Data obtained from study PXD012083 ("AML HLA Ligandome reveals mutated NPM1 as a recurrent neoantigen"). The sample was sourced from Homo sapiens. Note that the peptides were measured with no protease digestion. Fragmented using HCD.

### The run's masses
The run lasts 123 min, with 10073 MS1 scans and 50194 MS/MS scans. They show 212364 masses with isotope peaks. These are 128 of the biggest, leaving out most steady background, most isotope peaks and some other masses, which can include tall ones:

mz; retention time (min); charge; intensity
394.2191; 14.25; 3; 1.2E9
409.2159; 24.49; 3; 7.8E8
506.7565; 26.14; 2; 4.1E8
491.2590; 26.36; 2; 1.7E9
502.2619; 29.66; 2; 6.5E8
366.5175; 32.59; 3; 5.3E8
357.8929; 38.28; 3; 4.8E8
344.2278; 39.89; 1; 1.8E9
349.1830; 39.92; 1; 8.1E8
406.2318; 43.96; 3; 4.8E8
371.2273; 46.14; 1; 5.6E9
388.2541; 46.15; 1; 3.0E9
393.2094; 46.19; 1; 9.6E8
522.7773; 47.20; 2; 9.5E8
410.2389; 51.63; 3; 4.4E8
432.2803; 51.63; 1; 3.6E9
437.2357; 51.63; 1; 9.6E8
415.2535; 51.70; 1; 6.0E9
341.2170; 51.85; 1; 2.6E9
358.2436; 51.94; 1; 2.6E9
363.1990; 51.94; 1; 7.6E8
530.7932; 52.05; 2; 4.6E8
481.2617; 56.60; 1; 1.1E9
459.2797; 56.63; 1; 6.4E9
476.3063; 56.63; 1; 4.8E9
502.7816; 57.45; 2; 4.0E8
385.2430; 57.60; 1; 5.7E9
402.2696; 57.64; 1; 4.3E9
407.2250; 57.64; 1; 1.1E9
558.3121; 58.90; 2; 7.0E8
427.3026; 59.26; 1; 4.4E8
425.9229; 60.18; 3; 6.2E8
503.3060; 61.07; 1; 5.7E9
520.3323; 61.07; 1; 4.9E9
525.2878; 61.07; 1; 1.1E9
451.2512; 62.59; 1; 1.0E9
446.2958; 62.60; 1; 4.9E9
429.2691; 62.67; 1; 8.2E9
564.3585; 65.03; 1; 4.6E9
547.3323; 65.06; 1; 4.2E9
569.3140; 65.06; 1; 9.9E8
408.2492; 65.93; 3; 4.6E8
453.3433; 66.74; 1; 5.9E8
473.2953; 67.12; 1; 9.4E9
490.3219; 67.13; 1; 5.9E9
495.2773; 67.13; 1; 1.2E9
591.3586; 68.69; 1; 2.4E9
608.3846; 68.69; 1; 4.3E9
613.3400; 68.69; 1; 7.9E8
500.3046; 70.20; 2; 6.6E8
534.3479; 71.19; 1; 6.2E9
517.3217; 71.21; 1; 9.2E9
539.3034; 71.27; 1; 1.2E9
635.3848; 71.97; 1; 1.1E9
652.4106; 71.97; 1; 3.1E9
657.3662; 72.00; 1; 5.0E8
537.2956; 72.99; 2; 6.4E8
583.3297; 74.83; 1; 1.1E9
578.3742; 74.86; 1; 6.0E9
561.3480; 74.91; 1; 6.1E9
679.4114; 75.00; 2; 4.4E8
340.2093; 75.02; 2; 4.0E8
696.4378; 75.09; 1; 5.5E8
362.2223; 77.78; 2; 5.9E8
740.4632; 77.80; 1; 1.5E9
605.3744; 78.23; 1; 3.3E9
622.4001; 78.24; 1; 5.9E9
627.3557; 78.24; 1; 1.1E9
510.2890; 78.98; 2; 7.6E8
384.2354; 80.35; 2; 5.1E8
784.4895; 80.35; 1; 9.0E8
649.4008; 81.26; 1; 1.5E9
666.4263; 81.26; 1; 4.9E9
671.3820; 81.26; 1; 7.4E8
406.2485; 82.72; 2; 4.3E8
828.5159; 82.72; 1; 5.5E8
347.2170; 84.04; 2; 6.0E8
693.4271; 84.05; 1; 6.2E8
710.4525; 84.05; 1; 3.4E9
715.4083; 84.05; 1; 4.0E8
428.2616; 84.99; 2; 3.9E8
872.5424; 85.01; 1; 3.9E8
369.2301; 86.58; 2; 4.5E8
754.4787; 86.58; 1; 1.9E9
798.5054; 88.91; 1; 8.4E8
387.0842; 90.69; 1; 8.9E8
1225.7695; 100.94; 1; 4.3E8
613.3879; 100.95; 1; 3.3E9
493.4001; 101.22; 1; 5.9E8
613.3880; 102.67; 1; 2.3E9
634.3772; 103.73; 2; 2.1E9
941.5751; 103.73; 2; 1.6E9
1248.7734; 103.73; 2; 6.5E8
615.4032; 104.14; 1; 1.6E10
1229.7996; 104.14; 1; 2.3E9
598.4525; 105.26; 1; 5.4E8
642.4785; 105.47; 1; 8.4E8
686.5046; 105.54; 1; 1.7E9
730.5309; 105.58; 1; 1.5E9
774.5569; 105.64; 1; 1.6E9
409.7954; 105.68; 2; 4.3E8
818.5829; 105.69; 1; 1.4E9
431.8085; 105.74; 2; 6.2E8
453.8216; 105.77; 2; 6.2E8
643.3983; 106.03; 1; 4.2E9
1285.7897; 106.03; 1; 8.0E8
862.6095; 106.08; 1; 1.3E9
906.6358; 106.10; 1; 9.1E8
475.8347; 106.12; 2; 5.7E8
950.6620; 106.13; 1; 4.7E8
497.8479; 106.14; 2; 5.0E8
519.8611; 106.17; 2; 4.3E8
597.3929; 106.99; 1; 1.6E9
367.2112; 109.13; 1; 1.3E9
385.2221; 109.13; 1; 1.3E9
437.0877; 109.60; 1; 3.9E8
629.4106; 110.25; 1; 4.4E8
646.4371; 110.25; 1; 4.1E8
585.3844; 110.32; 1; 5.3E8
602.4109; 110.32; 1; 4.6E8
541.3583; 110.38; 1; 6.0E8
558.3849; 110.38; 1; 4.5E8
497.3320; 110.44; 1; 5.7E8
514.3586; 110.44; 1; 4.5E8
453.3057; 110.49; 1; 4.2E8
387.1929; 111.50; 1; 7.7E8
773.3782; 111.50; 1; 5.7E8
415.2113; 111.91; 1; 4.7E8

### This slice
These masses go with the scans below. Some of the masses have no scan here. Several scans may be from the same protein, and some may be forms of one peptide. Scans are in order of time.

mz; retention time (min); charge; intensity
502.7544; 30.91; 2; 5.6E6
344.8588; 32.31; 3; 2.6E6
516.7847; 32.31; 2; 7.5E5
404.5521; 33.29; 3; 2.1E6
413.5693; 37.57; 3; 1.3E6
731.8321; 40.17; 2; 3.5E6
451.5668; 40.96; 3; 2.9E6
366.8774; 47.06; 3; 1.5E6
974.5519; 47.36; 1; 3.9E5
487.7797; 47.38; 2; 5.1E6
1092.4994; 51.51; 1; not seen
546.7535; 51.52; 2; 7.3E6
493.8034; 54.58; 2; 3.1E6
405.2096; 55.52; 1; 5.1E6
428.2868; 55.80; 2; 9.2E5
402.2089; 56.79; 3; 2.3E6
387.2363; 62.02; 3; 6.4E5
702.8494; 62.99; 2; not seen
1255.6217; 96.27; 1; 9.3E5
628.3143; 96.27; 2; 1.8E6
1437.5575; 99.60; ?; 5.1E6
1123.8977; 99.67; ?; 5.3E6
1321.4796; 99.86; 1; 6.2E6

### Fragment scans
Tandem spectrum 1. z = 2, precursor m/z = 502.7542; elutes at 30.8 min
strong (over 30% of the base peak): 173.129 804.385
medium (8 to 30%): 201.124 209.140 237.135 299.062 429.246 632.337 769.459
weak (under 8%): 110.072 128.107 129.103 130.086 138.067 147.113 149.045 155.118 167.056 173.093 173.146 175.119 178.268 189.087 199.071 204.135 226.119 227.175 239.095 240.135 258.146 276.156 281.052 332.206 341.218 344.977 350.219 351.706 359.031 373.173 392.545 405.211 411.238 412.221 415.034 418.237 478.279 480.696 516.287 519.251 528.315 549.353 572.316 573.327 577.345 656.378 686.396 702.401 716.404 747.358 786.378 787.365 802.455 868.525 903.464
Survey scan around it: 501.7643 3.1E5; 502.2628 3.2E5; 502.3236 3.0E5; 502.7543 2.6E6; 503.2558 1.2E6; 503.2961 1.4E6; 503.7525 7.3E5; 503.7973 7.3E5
Candidates: {"TVGDINTER": 0.99}
Source protein: Acyl-CoA-binding protein (DBI, P07108)
Assigned peaks:
a2 173.129
y1 175.119
b2 201.124
b3-H2O 240.135
b3 258.146
b4 373.173
y3 405.211
y4 519.251
y5 632.337
y6 747.358
y7-H2O 786.378
y7-NH3 787.365
y7 804.385
y8 903.464
Another precursor seems to contribute: HVIQVPQGK/2 at m/z 503.30, with y1 147.113, y2 204.135, b2 237.135, b3 350.219, y4 429.246, b4 478.279, y5 528.315, b5 577.345, y7 769.459, b7 802.455, y8 868.525

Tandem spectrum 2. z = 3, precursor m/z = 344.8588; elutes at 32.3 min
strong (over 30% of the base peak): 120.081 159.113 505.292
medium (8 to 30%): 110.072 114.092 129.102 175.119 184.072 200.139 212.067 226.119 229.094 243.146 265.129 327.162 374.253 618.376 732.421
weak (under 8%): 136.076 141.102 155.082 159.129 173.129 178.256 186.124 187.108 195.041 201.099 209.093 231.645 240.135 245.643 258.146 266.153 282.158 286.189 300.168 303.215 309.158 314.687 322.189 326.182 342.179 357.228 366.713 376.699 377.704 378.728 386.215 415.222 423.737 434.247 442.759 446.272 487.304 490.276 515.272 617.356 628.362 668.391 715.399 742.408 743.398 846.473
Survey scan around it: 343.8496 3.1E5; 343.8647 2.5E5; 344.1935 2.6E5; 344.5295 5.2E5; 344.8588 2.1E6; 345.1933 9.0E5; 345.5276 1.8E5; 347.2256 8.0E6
Candidates: {"SVNNLMAKR": 0.99}
Source protein: Mediator of RNA polymerase II transcription subunit 24 (MED24, O75448)
Assigned peaks:
a2 159.113
y1 175.119
b2 187.108
int AK 200.139
int NN-CO 201.099
int NN 229.094
y2-NH3 286.189
y2 303.215
int NNL 342.179
y3-NH3 357.228
y6²⁺ 366.713
y3 374.253
y7-NH3²⁺ 415.222
y7²⁺ 423.737
y4 505.292
y5 618.376
y6-NH3 715.399
y6 732.421
y7 846.473

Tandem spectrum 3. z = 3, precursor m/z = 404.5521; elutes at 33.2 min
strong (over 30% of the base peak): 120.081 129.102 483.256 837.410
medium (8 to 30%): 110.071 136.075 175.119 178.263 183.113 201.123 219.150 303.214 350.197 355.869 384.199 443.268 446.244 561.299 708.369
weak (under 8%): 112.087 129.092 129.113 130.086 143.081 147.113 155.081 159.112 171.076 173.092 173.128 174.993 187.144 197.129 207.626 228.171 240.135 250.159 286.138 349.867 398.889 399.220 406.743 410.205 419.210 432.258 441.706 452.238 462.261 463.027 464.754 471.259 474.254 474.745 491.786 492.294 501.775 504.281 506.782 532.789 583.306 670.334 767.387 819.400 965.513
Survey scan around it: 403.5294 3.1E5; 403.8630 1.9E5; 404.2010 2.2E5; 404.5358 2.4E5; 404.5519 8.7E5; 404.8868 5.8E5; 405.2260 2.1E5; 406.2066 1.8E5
Candidates: {"FVKEFEEKR": 0.99}
Source protein: Biogenesis of lysosome-related organelles complex 1 subunit 5 (BLOC1S5, Q8TDH9)
Assigned peaks:
Imm-R-NH3 112.087
Imm-F 120.081
Imm-R 129.113
y1 175.119
y3-H2O²⁺ 207.626
a2 219.150
int VK 228.171
y2 303.214
y6-H2O²⁺ 410.205
y6²⁺ 419.210
y3 432.258
y7-H2O²⁺ 474.254
y7-NH3²⁺ 474.745
y7²⁺ 483.256
b4 504.281
y8²⁺ 532.789
y4 561.299
y5 708.369
y6-H2O 819.400
y6 837.410
y7 965.513

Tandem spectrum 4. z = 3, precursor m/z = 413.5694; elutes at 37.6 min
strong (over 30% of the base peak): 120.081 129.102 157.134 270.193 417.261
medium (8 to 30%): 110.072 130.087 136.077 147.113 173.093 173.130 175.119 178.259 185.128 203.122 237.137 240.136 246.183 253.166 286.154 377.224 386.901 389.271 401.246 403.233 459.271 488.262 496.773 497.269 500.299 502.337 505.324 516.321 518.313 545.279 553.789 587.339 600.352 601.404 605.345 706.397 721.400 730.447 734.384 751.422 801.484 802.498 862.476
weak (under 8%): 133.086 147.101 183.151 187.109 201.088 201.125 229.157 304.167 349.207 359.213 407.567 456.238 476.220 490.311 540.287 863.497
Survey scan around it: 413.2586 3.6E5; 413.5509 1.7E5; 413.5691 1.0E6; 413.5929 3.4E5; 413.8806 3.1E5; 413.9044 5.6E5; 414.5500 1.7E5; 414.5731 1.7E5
Candidates: {"RLFTSEKMVK": 0.99}
Source protein: Abnormal spindle-like microcephaly-associated protein (ASPM, Q8IZT6)
Assigned peaks:
Imm-F 120.081
y1-H2O 129.102
y1-NH3 130.087
y1 147.113
y2-NH3 229.157
y2 246.183
y4²⁺ 253.166
b2 270.193
y3-H2O 359.213
y3 377.224
a3 389.271
prec-H2O³⁺ 407.567
b3 417.261
int SEKM 476.220
b8-H2O²⁺ 488.262
b8²⁺ 497.269
b4-H2O 500.299
y4 505.324
b4 518.313
b5-H2O 587.339
b5 605.345
a6 706.397
y6 721.400
b6 734.384
b7 862.476

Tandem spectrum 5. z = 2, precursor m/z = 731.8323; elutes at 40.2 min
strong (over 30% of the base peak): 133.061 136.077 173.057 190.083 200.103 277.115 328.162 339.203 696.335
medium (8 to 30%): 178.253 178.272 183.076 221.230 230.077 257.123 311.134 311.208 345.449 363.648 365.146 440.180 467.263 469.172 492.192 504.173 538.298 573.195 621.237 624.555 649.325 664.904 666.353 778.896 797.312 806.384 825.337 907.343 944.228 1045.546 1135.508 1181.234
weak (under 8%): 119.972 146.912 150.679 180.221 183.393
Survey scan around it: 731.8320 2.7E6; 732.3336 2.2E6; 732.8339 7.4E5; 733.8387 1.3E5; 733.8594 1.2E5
Candidates: {"AQQPLQQGGDYSGN": 0.99}
Source protein: Heterogeneous nuclear ribonucleoprotein R (HNRNPR, O43390)
Assigned peaks:
y1 133.061
Imm-Y 136.077
y2-NH3 173.057
b2-NH3 183.076
y2 190.083
b2 200.103
int GGD 230.077
int QQ 257.123
y3 277.115
b3-NH3 311.134
b3 328.162
int QPL 339.203
y4 440.180
int QQPL 467.263
b5 538.298
b6-NH3 649.325
b6 666.353
y8 797.312
y11 1135.508

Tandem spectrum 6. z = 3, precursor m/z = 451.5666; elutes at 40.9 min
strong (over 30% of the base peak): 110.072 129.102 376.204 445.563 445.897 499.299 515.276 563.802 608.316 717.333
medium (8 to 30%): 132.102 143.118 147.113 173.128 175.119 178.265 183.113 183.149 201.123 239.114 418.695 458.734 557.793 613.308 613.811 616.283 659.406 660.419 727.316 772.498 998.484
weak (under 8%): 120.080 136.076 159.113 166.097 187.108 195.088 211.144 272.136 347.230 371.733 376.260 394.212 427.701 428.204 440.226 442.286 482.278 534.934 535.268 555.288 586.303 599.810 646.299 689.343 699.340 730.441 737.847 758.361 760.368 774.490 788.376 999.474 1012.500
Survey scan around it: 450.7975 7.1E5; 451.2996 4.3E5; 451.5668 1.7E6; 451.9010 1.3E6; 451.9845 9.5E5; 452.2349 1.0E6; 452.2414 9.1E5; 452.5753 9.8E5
Candidates: {"HTVNMRDPLNR": 0.90}
Source protein: Mediator of RNA polymerase II transcription subunit 24 (MED24, O75448)
Assigned peaks:
Imm-H 110.072
y1 175.119
b2 239.114
y2-NH3 272.136
b7-H2O²⁺ 418.695
b7²⁺ 427.701
prec-H2O³⁺ 445.563
prec-H2O³⁺ 13C 445.897
y4-NH3 482.278
y4 499.299
y9²⁺ 557.793
y10-NH3²⁺ 599.810
y10²⁺ 608.316
y8-NH3 998.484

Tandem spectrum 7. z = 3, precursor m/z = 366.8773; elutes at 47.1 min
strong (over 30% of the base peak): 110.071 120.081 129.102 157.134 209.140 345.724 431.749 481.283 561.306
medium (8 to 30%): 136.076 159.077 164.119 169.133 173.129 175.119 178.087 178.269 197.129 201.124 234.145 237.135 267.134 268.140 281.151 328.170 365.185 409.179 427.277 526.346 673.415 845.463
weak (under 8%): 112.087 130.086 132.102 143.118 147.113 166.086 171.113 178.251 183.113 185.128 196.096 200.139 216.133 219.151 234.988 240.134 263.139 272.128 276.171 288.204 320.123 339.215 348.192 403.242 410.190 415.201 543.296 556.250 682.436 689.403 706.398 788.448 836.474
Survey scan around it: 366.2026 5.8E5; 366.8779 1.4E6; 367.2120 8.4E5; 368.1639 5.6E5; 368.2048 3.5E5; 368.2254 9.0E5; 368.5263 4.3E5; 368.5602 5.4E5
Candidates: {"HVGDFVRLR": 0.99}
Source protein: Phospholipid-transporting ATPase VA (ATP10A, O60312)
Assigned peaks:
Imm-H 110.071
Imm-R-NH3 112.087
Imm-F 120.081
y1 175.119
a2 209.140
b2 237.135
y2 288.204
int GDF 320.123
y5²⁺ 345.724
y6²⁺ 403.242
b4 409.179
y3-NH3 427.277
y7²⁺ 431.749
y8²⁺ 481.283
y4-NH3 526.346
b5 556.250
y5-NH3 673.415
y6-NH3 788.448
y7-NH3 845.463

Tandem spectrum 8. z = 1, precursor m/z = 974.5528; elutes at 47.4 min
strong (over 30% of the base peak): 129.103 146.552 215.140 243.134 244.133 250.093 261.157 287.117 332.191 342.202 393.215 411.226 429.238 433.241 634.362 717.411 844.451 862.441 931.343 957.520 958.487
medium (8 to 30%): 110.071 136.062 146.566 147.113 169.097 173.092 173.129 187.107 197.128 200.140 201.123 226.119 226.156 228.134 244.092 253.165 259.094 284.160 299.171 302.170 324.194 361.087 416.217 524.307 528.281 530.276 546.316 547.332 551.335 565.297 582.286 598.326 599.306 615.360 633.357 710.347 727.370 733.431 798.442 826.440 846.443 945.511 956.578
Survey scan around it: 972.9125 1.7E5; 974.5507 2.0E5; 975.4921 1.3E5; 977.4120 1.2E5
Candidates: {"ELVSITANK": 0.99}
Source protein: Serine hydroxymethyltransferase, mitochondrial (SHMT2, P34897)
Assigned peaks:
y1-H2O 129.103
y1 147.113
a2 215.140
b2 243.134
y2 261.157
int SIT-H2O 284.160
int SIT 302.170
y3 332.191
b3 342.202
b4-H2O 411.226
y4-NH3 416.217
b4 429.238
y4 433.241
b5-H2O 524.307
y6 633.357
prec-NH3 957.520

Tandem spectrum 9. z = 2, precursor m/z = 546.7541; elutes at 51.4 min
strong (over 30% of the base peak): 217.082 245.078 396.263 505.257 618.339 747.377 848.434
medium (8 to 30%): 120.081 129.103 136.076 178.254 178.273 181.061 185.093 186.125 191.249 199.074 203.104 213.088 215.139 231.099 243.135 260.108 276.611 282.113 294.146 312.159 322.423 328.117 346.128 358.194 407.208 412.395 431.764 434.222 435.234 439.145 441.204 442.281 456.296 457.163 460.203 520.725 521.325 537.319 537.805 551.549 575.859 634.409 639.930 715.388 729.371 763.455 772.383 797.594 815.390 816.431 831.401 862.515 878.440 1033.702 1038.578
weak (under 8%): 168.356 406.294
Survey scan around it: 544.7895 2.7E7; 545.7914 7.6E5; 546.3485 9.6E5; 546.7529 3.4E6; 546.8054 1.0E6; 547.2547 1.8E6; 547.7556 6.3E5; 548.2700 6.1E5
Candidates: {"DETELARQM": 0.99}
Source protein: Eukaryotic translation initiation factor 2 subunit 1 (EIF2S1, P05198)
Assigned peaks:
int ET-CO 203.104
int ET-H2O 213.088
int EL-CO 215.139
a2 217.082
int ET 231.099
int EL 243.135
b2 245.078
y2-H2O 260.108
b3-H2O 328.117
b3 346.128
y3 434.222
b4-H2O 457.163
y4 505.257
y5 618.339
y6-H2O 729.371
y6 747.377
b7 815.390
y7-NH3 831.401
y7 848.434

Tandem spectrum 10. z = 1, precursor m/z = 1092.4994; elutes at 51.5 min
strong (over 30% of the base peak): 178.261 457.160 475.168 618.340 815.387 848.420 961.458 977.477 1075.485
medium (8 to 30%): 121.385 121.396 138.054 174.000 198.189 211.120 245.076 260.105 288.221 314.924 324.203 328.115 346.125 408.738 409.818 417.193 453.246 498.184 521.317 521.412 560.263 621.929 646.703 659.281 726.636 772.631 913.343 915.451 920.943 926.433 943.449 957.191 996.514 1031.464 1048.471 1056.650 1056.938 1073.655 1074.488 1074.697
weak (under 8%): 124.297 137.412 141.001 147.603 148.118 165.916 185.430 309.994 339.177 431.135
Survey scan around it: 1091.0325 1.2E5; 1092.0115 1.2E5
Same neutral mass as scan 9, at another charge and at about the same time. The peaks in common include scan 9's b2, b3, b7, y5 and y7.
Candidates: {"DETELARQM": 0.99}
Source protein: Eukaryotic translation initiation factor 2 subunit 1 (EIF2S1, P05198)
Assigned peaks:
b2 245.076
y2-H2O 260.105
b3 346.125
b4-H2O 457.160
b4 475.168
y5 618.340
b6 659.281
b7 815.387
y7 848.420
a8 915.451
b8-NH3 926.433
b8 943.449
y8 977.477
prec-H2O 1074.488
prec-NH3 1075.485

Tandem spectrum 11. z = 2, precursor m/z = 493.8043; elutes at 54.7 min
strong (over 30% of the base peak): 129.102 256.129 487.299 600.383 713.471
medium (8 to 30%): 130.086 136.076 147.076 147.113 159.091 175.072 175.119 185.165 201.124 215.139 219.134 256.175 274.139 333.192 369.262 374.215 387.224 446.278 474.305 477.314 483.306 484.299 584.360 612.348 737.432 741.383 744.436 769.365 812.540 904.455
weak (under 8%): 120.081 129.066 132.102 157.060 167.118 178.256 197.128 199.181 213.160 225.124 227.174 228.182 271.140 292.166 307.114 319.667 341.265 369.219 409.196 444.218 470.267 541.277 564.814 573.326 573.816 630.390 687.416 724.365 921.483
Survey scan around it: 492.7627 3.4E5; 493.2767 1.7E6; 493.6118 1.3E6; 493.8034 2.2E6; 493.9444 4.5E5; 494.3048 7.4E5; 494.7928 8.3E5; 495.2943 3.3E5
Candidates: {"SSVIIIQAR": 0.99}
Source protein: Abnormal spindle-like microcephaly-associated protein (ASPM, Q8IZT6)
Assigned peaks:
a2 147.076
b2-H2O 157.060
b2 175.072
y1 175.119
int VI-CO 185.165
int II-CO 199.181
int VI 213.160
int II 227.174
b3-H2O 256.129
b3 274.139
y3 374.215
b4 387.224
y4 487.299
y5 600.383
y6 713.471
y7 812.540

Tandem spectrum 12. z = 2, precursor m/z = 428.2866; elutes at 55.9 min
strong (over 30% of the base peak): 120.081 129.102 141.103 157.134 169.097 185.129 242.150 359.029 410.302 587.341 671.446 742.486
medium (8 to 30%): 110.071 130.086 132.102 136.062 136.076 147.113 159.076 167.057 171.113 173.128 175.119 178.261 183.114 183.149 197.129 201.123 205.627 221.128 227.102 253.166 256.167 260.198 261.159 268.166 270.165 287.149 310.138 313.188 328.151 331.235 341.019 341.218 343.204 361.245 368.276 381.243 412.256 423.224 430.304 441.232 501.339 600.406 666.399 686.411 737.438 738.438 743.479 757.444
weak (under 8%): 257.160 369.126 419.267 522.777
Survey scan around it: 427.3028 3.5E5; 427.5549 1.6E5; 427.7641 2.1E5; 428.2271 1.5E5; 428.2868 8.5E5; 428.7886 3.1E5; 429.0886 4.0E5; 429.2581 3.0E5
Candidates: {"IAAVAVALK": 0.99}
Source protein: Serine hydroxymethyltransferase, mitochondrial (SHMT2, P34897)
Assigned peaks:
y1-H2O 129.102
y1-NH3 130.086
y1 147.113
a2 157.134
b2 185.129
int AAV 242.150
b3 256.167
y2 260.198
int AAVA 313.188
y3 331.235
int AVAV 341.218
y4 430.304
y5 501.339
y6 600.406
y7 671.446
y8 742.486

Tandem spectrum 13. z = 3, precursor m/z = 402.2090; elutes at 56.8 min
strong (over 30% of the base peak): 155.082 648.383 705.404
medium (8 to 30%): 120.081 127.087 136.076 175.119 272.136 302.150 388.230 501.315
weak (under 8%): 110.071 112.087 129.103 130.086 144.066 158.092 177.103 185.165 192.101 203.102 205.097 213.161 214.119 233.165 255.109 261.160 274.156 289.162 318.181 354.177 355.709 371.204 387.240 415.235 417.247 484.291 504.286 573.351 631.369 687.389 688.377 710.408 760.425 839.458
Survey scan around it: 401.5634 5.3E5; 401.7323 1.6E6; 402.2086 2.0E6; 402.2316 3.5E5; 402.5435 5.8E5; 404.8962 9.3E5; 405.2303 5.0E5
Candidates: {"YTTEHWLVR": 0.90}
Source protein: Dolichyl-diphosphooligosaccharide--protein glycosyltransferase subunit STT3A (STT3A, P46977)
Assigned peaks:
Imm-H 110.071
Imm-R-NH3 112.087
Imm-Y 136.076
y1-NH3 158.092
y1 175.119
y5²⁺ 355.709
y4 573.351
y5 710.408
y6 839.458

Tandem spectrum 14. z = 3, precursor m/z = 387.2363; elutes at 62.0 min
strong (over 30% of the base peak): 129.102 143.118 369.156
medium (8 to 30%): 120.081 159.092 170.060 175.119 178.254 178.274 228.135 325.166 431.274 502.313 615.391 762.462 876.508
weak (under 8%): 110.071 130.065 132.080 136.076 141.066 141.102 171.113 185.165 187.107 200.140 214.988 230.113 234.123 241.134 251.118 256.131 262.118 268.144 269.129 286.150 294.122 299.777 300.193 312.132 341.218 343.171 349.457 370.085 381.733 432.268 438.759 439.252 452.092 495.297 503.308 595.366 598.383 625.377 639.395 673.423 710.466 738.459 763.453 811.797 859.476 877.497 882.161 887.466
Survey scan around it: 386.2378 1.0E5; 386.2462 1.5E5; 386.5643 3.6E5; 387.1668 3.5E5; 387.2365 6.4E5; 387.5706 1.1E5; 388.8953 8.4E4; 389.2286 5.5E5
Candidates: {"AVINFLAKQR": 0.99}
Source protein: Abnormal spindle-like microcephaly-associated protein (ASPM, Q8IZT6)
Assigned peaks:
Imm-F 120.081
a2 143.118
b2 171.113
y1 175.119
y2-NH3 286.150
y6²⁺ 381.733
y3 431.274
y7²⁺ 438.759
y8²⁺ 495.297
y4 502.313
y5 615.391
y6 762.462
y7-NH3 859.476
y7 876.508

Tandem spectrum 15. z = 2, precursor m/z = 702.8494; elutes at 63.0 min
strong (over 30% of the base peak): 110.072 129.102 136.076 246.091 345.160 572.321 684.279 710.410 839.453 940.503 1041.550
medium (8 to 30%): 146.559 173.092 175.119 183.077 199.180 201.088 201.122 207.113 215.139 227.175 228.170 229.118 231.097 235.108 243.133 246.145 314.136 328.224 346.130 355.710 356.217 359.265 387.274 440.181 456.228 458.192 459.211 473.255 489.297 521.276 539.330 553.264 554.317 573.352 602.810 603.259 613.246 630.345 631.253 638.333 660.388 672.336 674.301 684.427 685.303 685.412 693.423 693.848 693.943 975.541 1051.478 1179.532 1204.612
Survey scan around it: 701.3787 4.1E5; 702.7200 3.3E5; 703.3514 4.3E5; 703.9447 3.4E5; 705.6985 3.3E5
Against scan 13, this peptide measures about 200.08 Da heavier. Shared peaks include that scan's y1, y4, y5, y5²⁺ and y6.
Candidates: {"EAYTTEHWLVR": 0.99}
Source protein: Dolichyl-diphosphooligosaccharide--protein glycosyltransferase subunit STT3A (STT3A, P46977)
Assigned peaks:
Imm-H 110.072
Imm-Y 136.076
a2 173.092
y1 175.119
b2-H2O 183.077
b2 201.088
y5²⁺ 355.710
y3 387.274
y8²⁺ 521.276
y4 573.352
y9²⁺ 602.810
y10²⁺ 638.333
prec-H2O²⁺ 693.848
y5 710.410
y6 839.453
y7 940.503
y8 1041.550
y9 1204.612

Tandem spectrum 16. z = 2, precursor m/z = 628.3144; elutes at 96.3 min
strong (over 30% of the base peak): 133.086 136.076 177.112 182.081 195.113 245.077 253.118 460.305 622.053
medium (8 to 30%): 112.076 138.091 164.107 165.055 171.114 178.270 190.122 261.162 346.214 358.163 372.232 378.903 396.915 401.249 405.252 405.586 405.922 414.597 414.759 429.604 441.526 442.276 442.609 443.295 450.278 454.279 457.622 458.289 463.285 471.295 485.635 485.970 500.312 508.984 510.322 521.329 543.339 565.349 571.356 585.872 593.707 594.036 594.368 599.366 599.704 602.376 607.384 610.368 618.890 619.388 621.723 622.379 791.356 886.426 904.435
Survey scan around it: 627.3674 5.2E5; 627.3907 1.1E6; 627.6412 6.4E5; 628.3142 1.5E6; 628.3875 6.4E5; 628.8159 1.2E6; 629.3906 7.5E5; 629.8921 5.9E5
Candidates: {"DEIFQTGLVAY": 0.95}
Source protein: Heterogeneous nuclear ribonucleoprotein R (HNRNPR, O43390)
Assigned peaks:
Imm-Y 136.076
y1 182.081
b2 245.077
y2 253.118
b3 358.163
b7 791.356
b8-H2O 886.426
b8 904.435

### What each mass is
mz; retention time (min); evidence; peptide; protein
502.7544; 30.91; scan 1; TVGDINTER; DBI
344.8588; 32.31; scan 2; SVNNLMAKR; MED24
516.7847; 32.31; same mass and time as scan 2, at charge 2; SVNNLMAKR; MED24
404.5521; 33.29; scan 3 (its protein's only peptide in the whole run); FVKEFEEKR; BLOC1S5 (rests on one peptide)
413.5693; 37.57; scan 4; RLFTSEKMVK; ASPM
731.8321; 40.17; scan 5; AQQPLQQGGDYSGN; HNRNPR
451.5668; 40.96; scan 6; HTVNMRDPLNR; MED24
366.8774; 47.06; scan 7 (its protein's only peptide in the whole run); HVGDFVRLR; ATP10A (rests on one peptide)
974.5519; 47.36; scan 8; ELVSITANK; SHMT2
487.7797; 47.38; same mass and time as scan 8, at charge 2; ELVSITANK; SHMT2
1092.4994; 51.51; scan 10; DETELARQM; EIF2S1
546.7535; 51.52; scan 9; DETELARQM; EIF2S1
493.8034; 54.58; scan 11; SSVIIIQAR; ASPM
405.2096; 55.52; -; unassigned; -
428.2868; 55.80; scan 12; IAAVAVALK; SHMT2
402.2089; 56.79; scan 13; YTTEHWLVR; STT3A
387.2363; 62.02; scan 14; AVINFLAKQR; ASPM
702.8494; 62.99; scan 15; EAYTTEHWLVR; STT3A
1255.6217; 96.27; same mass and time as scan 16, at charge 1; DEIFQTGLVAY; HNRNPR
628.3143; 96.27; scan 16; DEIFQTGLVAY; HNRNPR
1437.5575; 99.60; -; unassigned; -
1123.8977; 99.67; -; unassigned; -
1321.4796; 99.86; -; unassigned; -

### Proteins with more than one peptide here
- Scans 2 and 6: 2 peptides of Mediator of RNA polymerase II transcription subunit 24 (MED24, O75448). These scans cover residues 377-385 and 889-899 of its 989 residues.
- Scans 4, 11 and 14: 3 peptides of Abnormal spindle-like microcephaly-associated protein (ASPM, Q8IZT6). These scans cover residues 771-780, 1302-1311 and 2911-2919 of its 3477 residues.
- Scans 5 and 16: 2 peptides of Heterogeneous nuclear ribonucleoprotein R (HNRNPR, O43390). These scans cover residues 47-57 and 600-613 of its 633 residues.
- Scans 8 and 12: 2 peptides of Serine hydroxymethyltransferase, mitochondrial (SHMT2, P34897). These scans cover residues 332-340 and 401-409 of its 504 residues.
- Scans 13 and 15: 2 peptides of Dolichyl-diphosphooligosaccharide--protein glycosyltransferase subunit STT3A (STT3A, P46977). These scans cover residues 680-690 of its 705 residues.